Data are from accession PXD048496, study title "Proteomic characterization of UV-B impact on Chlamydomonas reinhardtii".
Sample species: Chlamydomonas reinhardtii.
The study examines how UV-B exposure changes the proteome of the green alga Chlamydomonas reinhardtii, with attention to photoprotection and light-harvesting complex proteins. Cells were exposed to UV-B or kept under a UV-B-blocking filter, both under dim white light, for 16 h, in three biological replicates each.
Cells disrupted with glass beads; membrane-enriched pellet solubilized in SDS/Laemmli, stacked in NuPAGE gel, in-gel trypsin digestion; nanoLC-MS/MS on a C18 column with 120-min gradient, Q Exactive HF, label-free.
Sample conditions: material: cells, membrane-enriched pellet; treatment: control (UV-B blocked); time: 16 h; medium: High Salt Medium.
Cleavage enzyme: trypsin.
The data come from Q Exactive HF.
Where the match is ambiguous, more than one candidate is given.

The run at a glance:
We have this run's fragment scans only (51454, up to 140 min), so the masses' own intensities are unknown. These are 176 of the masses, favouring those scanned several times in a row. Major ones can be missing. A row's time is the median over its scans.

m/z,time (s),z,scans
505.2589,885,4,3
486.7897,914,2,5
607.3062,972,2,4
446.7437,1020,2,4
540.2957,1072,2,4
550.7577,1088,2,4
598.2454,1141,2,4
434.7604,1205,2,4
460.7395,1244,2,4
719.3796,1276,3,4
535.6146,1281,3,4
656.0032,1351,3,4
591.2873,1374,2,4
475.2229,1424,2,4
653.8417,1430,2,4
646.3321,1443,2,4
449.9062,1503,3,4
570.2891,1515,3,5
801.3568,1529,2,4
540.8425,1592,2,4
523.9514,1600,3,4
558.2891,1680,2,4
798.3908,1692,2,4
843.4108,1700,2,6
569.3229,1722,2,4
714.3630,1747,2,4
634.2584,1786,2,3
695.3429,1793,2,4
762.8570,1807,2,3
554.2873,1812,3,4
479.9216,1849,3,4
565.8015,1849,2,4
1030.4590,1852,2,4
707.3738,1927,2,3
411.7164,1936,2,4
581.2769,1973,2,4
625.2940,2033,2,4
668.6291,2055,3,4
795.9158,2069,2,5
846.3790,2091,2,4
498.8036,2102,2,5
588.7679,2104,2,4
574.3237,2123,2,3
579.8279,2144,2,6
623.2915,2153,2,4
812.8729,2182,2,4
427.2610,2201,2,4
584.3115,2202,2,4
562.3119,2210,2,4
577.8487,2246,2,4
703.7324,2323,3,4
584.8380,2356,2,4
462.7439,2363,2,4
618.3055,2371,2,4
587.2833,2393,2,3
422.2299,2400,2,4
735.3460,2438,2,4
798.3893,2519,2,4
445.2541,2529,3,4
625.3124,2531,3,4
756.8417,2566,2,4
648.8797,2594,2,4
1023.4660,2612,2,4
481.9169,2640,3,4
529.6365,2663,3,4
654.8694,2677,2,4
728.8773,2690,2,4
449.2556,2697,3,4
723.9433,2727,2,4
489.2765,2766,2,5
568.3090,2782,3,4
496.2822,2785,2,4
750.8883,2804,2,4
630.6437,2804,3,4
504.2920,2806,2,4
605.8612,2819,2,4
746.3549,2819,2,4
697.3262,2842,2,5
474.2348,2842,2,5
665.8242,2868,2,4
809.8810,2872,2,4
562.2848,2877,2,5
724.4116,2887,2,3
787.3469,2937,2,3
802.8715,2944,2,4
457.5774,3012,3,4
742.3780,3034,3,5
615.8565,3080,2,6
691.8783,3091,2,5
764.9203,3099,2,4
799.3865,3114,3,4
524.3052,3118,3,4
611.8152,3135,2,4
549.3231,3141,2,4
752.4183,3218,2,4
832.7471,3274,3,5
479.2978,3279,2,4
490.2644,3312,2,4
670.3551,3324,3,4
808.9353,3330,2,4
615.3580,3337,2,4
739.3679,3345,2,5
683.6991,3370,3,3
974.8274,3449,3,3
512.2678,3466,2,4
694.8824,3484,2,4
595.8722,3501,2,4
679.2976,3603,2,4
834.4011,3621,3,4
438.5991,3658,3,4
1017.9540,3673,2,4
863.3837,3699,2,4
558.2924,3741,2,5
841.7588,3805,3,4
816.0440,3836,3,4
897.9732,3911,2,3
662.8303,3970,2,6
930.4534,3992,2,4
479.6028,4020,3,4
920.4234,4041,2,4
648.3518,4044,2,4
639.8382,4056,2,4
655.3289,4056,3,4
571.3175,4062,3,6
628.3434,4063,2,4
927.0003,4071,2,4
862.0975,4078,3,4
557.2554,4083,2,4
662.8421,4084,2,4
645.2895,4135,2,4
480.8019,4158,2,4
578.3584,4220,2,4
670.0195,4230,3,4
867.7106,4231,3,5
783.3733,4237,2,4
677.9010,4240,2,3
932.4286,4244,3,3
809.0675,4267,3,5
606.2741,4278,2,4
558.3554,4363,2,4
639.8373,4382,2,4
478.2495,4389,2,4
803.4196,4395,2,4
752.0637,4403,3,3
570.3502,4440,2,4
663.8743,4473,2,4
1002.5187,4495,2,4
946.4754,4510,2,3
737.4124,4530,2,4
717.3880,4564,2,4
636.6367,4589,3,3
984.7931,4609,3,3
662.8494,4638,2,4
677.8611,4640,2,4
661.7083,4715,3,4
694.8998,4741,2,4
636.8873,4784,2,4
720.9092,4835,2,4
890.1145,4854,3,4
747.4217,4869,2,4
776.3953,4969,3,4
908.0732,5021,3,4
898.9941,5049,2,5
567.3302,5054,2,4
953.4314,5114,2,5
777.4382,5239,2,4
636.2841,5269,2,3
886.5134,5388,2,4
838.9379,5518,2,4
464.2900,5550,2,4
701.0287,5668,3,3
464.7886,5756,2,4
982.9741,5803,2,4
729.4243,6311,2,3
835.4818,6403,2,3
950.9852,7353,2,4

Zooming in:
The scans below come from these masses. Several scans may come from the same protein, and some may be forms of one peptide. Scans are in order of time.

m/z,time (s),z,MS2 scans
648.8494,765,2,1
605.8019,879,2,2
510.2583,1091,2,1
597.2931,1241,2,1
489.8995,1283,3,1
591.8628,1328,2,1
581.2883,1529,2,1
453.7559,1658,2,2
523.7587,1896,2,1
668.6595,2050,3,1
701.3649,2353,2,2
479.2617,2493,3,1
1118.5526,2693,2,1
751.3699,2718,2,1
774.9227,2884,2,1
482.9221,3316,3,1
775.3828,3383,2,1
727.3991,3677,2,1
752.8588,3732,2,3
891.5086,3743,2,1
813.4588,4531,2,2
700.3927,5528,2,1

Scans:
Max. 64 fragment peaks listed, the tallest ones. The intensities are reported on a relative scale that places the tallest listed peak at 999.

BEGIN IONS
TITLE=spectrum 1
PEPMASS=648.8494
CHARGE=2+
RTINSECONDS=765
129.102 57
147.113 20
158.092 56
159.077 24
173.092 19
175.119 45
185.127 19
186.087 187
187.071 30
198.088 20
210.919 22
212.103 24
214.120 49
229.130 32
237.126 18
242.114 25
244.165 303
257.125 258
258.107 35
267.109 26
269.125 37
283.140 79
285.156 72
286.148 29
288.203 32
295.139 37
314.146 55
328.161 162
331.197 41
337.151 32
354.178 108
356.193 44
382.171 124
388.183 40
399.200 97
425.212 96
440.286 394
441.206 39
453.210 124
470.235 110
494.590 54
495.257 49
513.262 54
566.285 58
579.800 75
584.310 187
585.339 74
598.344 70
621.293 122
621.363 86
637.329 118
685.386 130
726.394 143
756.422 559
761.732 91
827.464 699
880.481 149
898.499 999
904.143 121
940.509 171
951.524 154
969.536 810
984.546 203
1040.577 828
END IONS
Fragment matches: y1-H2O 129.102; y1 147.113; a2 158.092; internal-AS 159.077; b2 186.087; internal-AAA 214.120; a3 229.130; y2 244.165; b3 257.125; internal-AAAA 285.156; b4 328.161; b5-NH3 382.171; b5 399.200; y4 440.286; b6-NH3 453.210; b6 470.235; y7 685.386; y8 756.422; y9 827.464; y10-H2O 880.481; y10 898.499; y11-H2O 951.524; y11 969.536; y12 1040.577
Assignment: NAAAAAAASGTPVPK
P(correct): 99%
Protein: NmrA-like domain-containing protein (CHLRE_02g142146v5, A8JDK2)

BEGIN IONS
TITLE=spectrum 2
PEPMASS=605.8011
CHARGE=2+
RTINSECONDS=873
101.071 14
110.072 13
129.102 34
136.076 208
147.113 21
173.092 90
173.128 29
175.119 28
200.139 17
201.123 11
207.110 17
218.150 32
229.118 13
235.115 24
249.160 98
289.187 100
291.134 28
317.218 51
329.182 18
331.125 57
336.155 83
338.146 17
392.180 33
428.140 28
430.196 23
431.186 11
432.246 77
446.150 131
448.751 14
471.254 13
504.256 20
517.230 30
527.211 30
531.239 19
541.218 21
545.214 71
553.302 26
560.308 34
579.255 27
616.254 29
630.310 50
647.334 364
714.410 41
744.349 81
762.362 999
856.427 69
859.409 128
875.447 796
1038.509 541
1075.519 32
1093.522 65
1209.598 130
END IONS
Fragment matches: Imm-Q 101.071; y1-H2O 129.102; Imm-Y 136.076; y1 147.113; b2 173.092; y2-H2O 200.139; y2-NH3 201.123; y2 218.150; internal-LD 229.118; y3 317.218; internal-DSQ 331.125; b3 336.155; internal-YLD 392.180; internal-SQDV 430.196; y4 432.246; internal-DSQD 446.150; y5 560.308; y6-NH3 630.310; y6 647.334; y7-H2O 744.349; y7 762.362; y8 875.447; y9 1038.509
Assignment: TAYLDSQDVAK
P(correct): 99%
Protein: NmrA-like domain-containing protein (CHLRE_02g142146v5, A8JDK2)

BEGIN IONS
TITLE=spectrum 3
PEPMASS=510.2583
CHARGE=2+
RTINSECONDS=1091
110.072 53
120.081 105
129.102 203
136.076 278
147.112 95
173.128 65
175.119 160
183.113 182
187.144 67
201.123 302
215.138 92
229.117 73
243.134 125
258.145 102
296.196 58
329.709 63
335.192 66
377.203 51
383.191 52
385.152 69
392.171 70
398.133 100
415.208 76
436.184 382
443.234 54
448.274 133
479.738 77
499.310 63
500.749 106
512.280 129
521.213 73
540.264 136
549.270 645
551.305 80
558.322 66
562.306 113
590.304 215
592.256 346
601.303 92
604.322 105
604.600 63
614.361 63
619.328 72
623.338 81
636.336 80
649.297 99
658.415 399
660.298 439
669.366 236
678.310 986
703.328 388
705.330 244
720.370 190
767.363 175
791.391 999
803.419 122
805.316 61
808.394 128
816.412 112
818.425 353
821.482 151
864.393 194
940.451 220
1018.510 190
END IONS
Fragment matches: y1-H2O 129.102; y1 147.112; a2 201.123; b2 229.117; y2-H2O 258.145; y3 436.184; y4 549.270; y5-H2O 660.298; y5 678.310; y6 791.391
Assignment: EVIELC(cam)EK
P(correct): 99%
Protein: NmrA-like domain-containing protein (CHLRE_02g142146v5, A8JDK2)

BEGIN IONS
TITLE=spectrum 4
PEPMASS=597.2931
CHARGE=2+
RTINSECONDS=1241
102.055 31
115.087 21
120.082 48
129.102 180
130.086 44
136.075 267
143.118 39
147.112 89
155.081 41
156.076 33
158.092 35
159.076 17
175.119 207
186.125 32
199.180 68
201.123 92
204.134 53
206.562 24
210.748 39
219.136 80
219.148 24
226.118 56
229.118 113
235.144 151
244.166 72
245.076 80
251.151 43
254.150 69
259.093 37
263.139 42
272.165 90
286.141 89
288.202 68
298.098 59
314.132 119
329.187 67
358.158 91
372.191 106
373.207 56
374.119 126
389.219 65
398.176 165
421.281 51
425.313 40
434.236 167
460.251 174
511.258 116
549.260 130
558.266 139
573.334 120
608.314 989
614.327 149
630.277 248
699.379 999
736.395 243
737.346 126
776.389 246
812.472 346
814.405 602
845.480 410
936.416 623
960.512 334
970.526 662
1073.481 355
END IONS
Fragment matches: Imm-E 102.055; y1 156.076; a2 201.123; b2 229.118; b3 358.158; y5 398.176; y6 511.258; y7 608.314
Assignment: LDEEVPLGGAGH
P(correct): 98%
Protein: Bidirectional sugar transporter SWEET (CHLRE_06g271800v5, A8HVV8)

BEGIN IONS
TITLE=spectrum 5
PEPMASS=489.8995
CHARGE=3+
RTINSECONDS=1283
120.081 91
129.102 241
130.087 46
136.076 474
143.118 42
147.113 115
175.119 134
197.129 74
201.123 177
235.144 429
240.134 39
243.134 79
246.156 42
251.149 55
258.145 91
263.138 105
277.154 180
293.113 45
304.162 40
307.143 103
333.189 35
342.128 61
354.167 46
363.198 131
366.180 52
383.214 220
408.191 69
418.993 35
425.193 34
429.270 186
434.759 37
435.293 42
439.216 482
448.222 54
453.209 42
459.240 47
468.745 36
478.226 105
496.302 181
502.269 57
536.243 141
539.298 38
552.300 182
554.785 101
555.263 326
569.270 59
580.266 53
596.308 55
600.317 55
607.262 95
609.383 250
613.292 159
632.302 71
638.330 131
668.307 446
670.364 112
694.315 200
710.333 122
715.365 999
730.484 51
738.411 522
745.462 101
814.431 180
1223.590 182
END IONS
Fragment matches: Imm-F 120.081; y1-H2O 129.102; y1-NH3 130.087; y1 147.113; b2 251.149; y2 307.143; b3 366.180; y3 408.191; b4 453.209; b5-H2O 536.243; y4 555.263; b6 668.307
Assignment: IHDSTNMLFTC(cam)K isolated at M+1
P(correct): 99%
Protein: UDP-sulfoquinovose synthase (SQD1, Q763T6)

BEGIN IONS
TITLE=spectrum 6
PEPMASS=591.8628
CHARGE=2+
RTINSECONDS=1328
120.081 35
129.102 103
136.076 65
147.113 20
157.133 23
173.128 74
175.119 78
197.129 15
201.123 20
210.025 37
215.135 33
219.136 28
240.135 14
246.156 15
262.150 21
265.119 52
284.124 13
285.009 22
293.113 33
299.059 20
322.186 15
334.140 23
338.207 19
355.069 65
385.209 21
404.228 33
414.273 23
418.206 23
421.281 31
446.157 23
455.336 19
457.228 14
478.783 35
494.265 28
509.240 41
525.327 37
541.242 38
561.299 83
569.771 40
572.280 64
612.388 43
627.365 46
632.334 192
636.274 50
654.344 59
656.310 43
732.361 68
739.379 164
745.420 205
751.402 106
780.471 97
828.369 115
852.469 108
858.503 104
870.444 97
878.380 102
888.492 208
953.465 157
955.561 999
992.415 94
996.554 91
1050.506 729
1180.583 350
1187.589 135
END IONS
Fragment matches: y1 175.119; y2 262.150; b4-NH3 421.281; y5 561.299; y6 632.334; y7 745.420; y8 858.503; y9 955.561
Assignment: VKPLLAAVESR
P(correct): 99%
Protein: Dolichyl-diphosphooligosaccharide--protein glycosyltransferase subunit 1 (CHLRE_12g523300v5, A0A2K3D477)

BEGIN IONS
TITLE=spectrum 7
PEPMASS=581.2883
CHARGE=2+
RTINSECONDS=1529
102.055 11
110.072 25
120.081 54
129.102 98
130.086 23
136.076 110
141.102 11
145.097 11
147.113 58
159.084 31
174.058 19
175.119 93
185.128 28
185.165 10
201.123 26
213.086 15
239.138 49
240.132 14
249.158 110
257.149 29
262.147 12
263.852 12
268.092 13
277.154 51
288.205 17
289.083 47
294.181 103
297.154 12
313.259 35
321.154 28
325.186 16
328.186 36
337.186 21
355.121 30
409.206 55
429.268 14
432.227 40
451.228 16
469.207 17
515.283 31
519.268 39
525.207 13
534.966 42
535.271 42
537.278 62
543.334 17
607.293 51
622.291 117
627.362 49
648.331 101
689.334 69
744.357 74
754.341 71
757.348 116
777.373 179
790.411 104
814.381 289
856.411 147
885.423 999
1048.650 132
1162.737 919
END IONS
Fragment matches: Imm-F 120.081; Imm-Y 136.076; y1 175.119; a2 249.158; b2 277.154; y5-H2O 519.268; y5 537.278; b6-H2O 607.293; y8 814.381; y9 885.423
Assignment: YLAGGYASGFR
P(correct): 99%
Protein: Gelsolin-like domain-containing protein (CHLRE_12g555550v5, A0A2K3D5U6)

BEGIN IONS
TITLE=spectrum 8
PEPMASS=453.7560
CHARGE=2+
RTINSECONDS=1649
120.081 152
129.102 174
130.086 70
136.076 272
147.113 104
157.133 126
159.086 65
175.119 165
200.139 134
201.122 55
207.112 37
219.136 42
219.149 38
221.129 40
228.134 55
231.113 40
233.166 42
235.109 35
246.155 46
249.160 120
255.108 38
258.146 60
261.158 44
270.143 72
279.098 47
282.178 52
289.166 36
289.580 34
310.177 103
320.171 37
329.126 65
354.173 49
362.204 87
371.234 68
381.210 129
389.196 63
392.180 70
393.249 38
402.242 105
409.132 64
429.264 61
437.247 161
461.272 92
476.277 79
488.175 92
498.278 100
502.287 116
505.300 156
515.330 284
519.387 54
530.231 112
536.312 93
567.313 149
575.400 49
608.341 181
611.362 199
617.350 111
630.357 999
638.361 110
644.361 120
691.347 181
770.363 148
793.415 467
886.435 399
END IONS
Fragment matches: Imm-Y 136.076; y1 175.119; a2 249.160; y2 289.166; b3 392.180; y3 402.242; y4 515.330; y5 630.357; y6 793.415
Assignment: LYDLINR
P(correct): 99%
Protein: EF-hand domain-containing protein (CHLRE_02g108900v5, A8I3M2)

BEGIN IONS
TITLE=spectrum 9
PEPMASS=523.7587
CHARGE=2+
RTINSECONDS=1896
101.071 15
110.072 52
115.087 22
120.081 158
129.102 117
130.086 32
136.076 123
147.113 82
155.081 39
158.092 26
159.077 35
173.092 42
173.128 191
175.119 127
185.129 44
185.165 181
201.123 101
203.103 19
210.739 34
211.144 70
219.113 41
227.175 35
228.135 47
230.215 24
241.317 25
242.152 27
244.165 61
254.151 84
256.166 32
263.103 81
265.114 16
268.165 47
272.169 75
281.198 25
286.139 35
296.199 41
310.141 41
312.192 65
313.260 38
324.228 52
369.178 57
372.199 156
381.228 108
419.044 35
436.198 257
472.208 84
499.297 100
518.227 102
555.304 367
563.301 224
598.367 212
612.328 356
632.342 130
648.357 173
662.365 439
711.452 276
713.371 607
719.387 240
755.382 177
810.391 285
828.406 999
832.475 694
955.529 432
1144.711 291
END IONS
Fragment matches: Imm-F 120.081; y1-NH3 158.092; y1 175.119; b2 219.113; y2 272.169; y4 555.304; y5 612.328; y6 713.371; y7-H2O 810.391; y7 828.406
Assignment: AFDTGPWPR
P(correct): 99%
Protein: Aldehyde dehydrogenase domain-containing protein (CHLRE_12g500150v5, A0A2K3D399)

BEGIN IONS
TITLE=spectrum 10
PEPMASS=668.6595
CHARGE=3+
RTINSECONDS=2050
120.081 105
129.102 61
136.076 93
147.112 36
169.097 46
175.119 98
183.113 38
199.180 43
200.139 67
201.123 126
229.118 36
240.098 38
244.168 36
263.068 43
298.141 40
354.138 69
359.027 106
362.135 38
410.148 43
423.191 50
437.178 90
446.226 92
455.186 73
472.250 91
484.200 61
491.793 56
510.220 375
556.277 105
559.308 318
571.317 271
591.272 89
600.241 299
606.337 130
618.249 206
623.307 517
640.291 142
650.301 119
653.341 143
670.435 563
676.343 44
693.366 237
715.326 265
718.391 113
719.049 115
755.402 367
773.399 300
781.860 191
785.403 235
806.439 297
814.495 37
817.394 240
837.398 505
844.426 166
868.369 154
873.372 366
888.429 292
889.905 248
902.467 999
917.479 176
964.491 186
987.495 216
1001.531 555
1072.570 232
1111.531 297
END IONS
Fragment matches: Imm-F 120.081; Imm-Y 136.076; y1 175.119; a2 201.123; b2 229.118; y5 571.317; y7 755.402; y16^2+ 888.429; y8 902.467; y9 1001.531; y10 1072.570
Assignment: EVYAC(cam)ATHAVFSPPAVER
P(correct): 90%
Protein: ribose-phosphate diphosphokinase (CHLRE_08g378850v5, A0A2K3DHX3)
Probable co-eluting peptide: TDHTYPTGFM(ox)DVISM(ox)EK (3+, m/z 668.63): y1 147.112; b3 354.138; y3 423.191; b4 455.186; y4 510.220; b5 618.249; y5 623.307; y7 837.398; b8 873.372

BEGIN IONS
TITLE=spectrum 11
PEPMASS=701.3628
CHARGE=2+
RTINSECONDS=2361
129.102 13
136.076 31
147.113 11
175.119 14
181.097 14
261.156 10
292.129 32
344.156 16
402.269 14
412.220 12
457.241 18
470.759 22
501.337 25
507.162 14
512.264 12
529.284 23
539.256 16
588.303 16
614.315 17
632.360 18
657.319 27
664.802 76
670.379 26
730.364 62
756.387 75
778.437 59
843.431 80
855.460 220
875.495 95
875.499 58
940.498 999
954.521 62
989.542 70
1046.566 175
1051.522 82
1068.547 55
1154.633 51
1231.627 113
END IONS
Fragment matches: Imm-Y 136.076; y1 175.119; internal-YQ 292.129; internal-PLSN 412.220; y8^2+ 470.759; y4-NH3 512.264; y4 529.284; y6 730.364; y7 843.431; y8 940.498; y9-NH3 1051.522; y9 1068.547; y10 1231.627
Assignment: AVYQPLSNPAWR
P(correct): 90%
Protein: Aldehyde dehydrogenase domain-containing protein (CHLRE_12g500150v5, A0A2K3D399)

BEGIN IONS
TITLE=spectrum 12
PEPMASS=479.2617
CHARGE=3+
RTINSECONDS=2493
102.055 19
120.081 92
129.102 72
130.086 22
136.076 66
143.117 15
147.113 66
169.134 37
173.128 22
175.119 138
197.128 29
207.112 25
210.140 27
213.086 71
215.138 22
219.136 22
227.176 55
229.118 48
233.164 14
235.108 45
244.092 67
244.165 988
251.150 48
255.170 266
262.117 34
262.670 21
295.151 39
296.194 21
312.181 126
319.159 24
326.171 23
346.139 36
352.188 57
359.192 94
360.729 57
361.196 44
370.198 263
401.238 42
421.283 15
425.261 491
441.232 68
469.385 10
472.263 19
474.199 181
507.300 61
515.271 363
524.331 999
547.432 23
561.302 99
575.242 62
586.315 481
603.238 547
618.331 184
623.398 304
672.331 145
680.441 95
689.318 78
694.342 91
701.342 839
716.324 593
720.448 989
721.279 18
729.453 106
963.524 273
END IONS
Fragment matches: Imm-E 102.055; Imm-F 120.081; internal-PV-CO 169.134; y1 175.119; internal-PV 197.128; internal-PD 213.086; internal-NE 244.092; internal-LH 251.150; internal-FN 262.117; y4^2+ 262.670; y2-NH3 295.151; internal-PVV 296.194; y2 312.181; b3 326.171; y6^2+ 360.729; y3 425.261; internal-PDFN 474.199; y4-NH3 507.300; y4 524.331; internal-PDFNE 603.238; y5 623.398; b6 716.324; y6 720.448
Assignment: LPDFNEPVVLHR
P(correct): 99%
Protein: DRG1m (DRG1p, A8HYH7)

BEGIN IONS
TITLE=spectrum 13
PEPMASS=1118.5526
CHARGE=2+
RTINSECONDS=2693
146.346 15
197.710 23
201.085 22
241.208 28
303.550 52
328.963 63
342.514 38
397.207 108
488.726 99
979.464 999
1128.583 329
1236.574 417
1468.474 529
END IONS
Fragment matches: b2 201.085; b4-H2O 397.207; y10 979.464; b11 1128.583; y13 1236.574
Assignment: AELTVSPTTVEGAPAGAAC(cam)FSAK isolated at M+1
P(correct): 60%
Protein: Dolichyl-diphosphooligosaccharide--protein glycosyltransferase subunit 1 (CHLRE_12g523300v5, A0A2K3D477), if the peptide is right

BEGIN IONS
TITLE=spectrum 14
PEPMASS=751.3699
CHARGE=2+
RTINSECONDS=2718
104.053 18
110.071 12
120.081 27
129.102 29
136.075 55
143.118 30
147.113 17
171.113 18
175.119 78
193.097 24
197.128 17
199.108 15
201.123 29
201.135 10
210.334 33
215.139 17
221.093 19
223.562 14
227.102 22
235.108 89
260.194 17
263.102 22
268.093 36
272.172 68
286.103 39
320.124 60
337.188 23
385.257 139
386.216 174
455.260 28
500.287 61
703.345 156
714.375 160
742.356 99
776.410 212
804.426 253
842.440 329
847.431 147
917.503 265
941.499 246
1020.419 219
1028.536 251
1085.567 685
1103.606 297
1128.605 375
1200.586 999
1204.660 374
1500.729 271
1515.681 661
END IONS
Fragment matches: Imm-M 104.053; a2 143.118; b2 171.113; y1 175.119; y2 272.172; y3 385.257; y4 500.287; y6 714.375; parent-H2O^2+ 742.356; y7 842.440; y8 941.499; y9 1028.536; y10 1085.567; y11 1200.586
Assignment: GLMDGSVQVDDIPR
P(correct): 99%
Protein: Carboxypeptidase (CHLRE_17g734900v5, A0A2K3CRC1)

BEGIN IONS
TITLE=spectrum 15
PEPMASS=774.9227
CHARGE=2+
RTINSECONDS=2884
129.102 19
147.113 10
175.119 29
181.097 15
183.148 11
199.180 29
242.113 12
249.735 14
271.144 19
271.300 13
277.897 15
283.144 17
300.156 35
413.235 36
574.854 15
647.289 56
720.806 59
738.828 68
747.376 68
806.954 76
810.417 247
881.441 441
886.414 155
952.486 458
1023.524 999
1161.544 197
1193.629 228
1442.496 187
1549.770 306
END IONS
Fragment matches: y1 175.119; a2 199.180; internal-LEG 300.156; b4 413.235; y7 810.417; y8 881.441; y9 952.486; y10 1023.524; y12 1193.629
Assignment: LLEGIAAAGSYSQLR
P(correct): 99%
Protein: Mitochondrial ribonuclease P catalytic subunit (CHLRE_13g563850v5, A0A2K3CZ39)

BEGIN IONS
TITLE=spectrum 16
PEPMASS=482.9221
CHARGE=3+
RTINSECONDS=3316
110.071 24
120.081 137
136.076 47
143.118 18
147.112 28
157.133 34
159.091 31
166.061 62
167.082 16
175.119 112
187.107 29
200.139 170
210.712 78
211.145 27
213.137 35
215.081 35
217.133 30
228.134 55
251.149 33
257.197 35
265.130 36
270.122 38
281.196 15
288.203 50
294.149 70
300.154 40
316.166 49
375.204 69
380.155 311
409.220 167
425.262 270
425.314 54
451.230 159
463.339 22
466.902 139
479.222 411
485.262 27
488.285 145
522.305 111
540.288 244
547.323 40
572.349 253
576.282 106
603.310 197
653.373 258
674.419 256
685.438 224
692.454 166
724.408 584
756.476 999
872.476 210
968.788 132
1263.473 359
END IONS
Fragment matches: Imm-H 110.071; Imm-F 120.081; b1 166.061; y1 175.119; y3^2+ 213.137; b2 265.130; y2 288.203; internal-AID 300.154; internal-PFA 316.166; b3 380.155; y3 425.262; a4 451.230; b4 479.222; y4 540.288; b5 576.282; y5 653.373; y6 724.408
Assignment: (fo)-HVDVPFAIDHLR
P(correct): 85%
Protein: Aldehyde dehydrogenase domain-containing protein (CHLRE_12g500150v5, A0A2K3D399)

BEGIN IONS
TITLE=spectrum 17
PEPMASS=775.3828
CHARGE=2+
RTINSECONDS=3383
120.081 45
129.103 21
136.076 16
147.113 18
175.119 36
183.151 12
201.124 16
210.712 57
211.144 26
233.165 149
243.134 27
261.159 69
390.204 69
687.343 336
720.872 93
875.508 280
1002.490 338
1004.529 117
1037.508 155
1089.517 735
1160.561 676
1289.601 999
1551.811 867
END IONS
Fragment matches: Imm-F 120.081; Imm-Y 136.076; y1 175.119; internal-SL 201.124; a2 233.165; internal-LE 243.134; b2 261.159; b3 390.204; y5 687.343; y8 1002.490; y9 1089.517; y10 1160.561; y11 1289.601
Assignment: FLEASSLDYTTFR
P(correct): 99%
Protein: NmrA-like domain-containing protein (CHLRE_02g142146v5, A8JDK2)

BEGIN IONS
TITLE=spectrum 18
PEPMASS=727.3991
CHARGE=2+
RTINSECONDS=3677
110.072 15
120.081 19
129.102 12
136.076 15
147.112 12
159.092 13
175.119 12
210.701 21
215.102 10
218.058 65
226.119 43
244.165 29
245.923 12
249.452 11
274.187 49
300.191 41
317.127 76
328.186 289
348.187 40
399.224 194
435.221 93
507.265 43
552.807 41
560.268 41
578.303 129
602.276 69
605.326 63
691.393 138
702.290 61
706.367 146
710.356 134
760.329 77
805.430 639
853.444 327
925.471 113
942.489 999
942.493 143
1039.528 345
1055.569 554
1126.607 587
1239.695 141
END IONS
Fragment matches: Imm-H 110.072; Imm-F 120.081; y1 175.119; b2 215.102; a3 300.191; b3 328.186; b4 399.224; y4 507.265; y5 578.303; y6 691.393; y7 805.430; y8-NH3 925.471; y8 942.489; y9 1055.569; y10 1126.607; y11 1239.695
Assignment: (fo)-SVLAIHNIAFQGR
P(correct): 90%
Protein: Starch synthase, chloroplastic/amyloplastic (CHLRE_17g721500v5, A0A2K3CQC6)

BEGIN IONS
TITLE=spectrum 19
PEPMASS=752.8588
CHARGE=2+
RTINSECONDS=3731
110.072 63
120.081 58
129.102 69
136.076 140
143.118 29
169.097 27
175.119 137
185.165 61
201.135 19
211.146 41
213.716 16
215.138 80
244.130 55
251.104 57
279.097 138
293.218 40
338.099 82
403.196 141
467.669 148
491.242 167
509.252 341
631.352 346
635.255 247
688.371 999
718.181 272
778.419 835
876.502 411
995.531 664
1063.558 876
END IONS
Fragment matches: Imm-F 120.081; Imm-Y 136.076; y1 175.119; a2 251.104; b2 279.097; y6 631.352; y7 778.419; y10 1063.558
Assignment: YDYDGIFGTALNR
P(correct): 90%
Protein: UDP-sulfoquinovose synthase (SQD1, Q763T6)

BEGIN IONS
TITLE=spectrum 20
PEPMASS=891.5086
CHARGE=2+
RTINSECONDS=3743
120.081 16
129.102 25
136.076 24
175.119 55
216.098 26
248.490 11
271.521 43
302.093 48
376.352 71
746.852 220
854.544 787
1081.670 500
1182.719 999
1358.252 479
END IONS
Fragment matches: y1 175.119; b3 216.098; y7 854.544; y10 1081.670; y11 1182.719
Assignment: TGGLGDVTGGLPIELVKR
P(correct): 90%
Protein: Starch synthase, chloroplastic/amyloplastic (CHLRE_17g721500v5, A0A2K3CQC6)

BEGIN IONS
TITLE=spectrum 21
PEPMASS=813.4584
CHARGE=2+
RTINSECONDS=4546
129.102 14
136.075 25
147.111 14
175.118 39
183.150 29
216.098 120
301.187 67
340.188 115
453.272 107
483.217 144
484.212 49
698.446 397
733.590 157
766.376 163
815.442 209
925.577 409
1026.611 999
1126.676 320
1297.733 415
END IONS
Compared with scan 20, the neutral mass is about 156.10 Da lighter. The peaks in common include that scan's b3. Shifted by that mass: that scan's y7 to 698.446 (y6 here), y10 to 925.577 (y9 here), y11 to 1026.611 (y10 here).
Fragment matches: y1-H2O 129.102; y1 147.111; b3 216.098; internal-PIE 340.188; internal-LPIE 453.272; b6-H2O 483.217; y6 698.446; y9 925.577; y10 1026.611; y13 1297.733
Assignment: TGGLGDVTGGLPIELVK
P(correct): 90%
Protein: Starch synthase, chloroplastic/amyloplastic (CHLRE_17g721500v5, A0A2K3CQC6)

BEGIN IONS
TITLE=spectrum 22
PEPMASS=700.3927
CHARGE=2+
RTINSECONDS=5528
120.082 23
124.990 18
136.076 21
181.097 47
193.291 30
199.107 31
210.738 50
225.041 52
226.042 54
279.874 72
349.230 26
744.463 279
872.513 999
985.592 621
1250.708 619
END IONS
Fragment matches: internal-PT-H2O 181.097; internal-PT 199.107; y6 744.463; y8 872.513; y9 985.592
Assignment: TDPTLGALLETLR
P(correct): 90%
Protein: Carboxypeptidase (CHLRE_17g734900v5, A0A2K3CRC1)

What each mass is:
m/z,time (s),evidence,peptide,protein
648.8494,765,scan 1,NAAAAAAASGTPVPK,NmrA-like domain-containing protein (A8JDK2)
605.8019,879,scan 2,TAYLDSQDVAK,NmrA-like domain-containing protein (A8JDK2)
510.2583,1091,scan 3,EVIELC(cam)EK,NmrA-like domain-containing protein (A8JDK2)
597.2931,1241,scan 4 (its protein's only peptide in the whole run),LDEEVPLGGAGH,Bidirectional sugar transporter SWEET (A8HVV8) (rests on one peptide)
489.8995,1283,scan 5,IHDSTNMLFTC(cam)K isolated at M+1,SQD1
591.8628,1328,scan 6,VKPLLAAVESR,Dolichyl-diphosphooligosaccharide--protein glycosyltransferase subunit 1 (A0A2K3D477)
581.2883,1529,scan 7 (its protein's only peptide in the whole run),YLAGGYASGFR,Gelsolin-like domain-containing protein (A0A2K3D5U6) (rests on one peptide)
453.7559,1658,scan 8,LYDLINR,EF-hand domain-containing protein (A8I3M2)
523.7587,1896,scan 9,AFDTGPWPR,Aldehyde dehydrogenase domain-containing protein (A0A2K3D399)
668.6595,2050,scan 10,EVYAC(cam)ATHAVFSPPAVER,ribose-phosphate diphosphokinase (A0A2K3DHX3)
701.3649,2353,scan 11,AVYQPLSNPAWR,Aldehyde dehydrogenase domain-containing protein (A0A2K3D399)
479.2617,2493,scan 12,LPDFNEPVVLHR,DRG1p
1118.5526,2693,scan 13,AELTVSPTTVEGAPAGAAC(cam)FSAK isolated at M+1 (uncertain),"Dolichyl-diphosphooligosaccharide--protein glycosyltransferase subunit 1 (A0A2K3D477), if the peptide is right"
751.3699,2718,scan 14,GLMDGSVQVDDIPR,Carboxypeptidase (A0A2K3CRC1)
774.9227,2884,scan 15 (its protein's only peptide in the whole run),LLEGIAAAGSYSQLR,Mitochondrial ribonuclease P catalytic subunit (A0A2K3CZ39) (rests on one peptide)
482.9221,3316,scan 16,(fo)-HVDVPFAIDHLR,Aldehyde dehydrogenase domain-containing protein (A0A2K3D399)
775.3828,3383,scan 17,FLEASSLDYTTFR,NmrA-like domain-containing protein (A8JDK2)
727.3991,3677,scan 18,(fo)-SVLAIHNIAFQGR,"Starch synthase, chloroplastic/amyloplastic (A0A2K3CQC6)"
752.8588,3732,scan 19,YDYDGIFGTALNR,SQD1
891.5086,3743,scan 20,TGGLGDVTGGLPIELVKR,"Starch synthase, chloroplastic/amyloplastic (A0A2K3CQC6)"
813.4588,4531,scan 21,TGGLGDVTGGLPIELVK,"Starch synthase, chloroplastic/amyloplastic (A0A2K3CQC6)"
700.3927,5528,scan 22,TDPTLGALLETLR,Carboxypeptidase (A0A2K3CRC1)

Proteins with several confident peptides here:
- Scans 1, 2, 3 and 17: 4 peptides of NmrA-like domain-containing protein (CHLRE_02g142146v5, A8JDK2). These scans cover residues 39-53, 183-195, 226-236 and 264-271 of its 372 residues.
- Scans 5 and 19: 2 peptides of UDP-sulfoquinovose synthase (SQD1, Q763T6). These scans cover residues 268-279 and 311-323 of its 479 residues.
- Scans 9, 11 and 16: 3 peptides of Aldehyde dehydrogenase domain-containing protein (CHLRE_12g500150v5, A0A2K3D399). These scans cover residues 105-113, 154-165 and 523-534 of its 534 residues.
- Scans 14 and 22: 2 peptides of Carboxypeptidase (CHLRE_17g734900v5, A0A2K3CRC1). These scans cover residues 86-98 and 423-436 of its 556 residues.
- Scans 18, 20 and 21: 3 peptides of Starch synthase, chloroplastic/amyloplastic (CHLRE_17g721500v5, A0A2K3CQC6). These scans cover residues 92-109 and 241-253 of its 726 residues.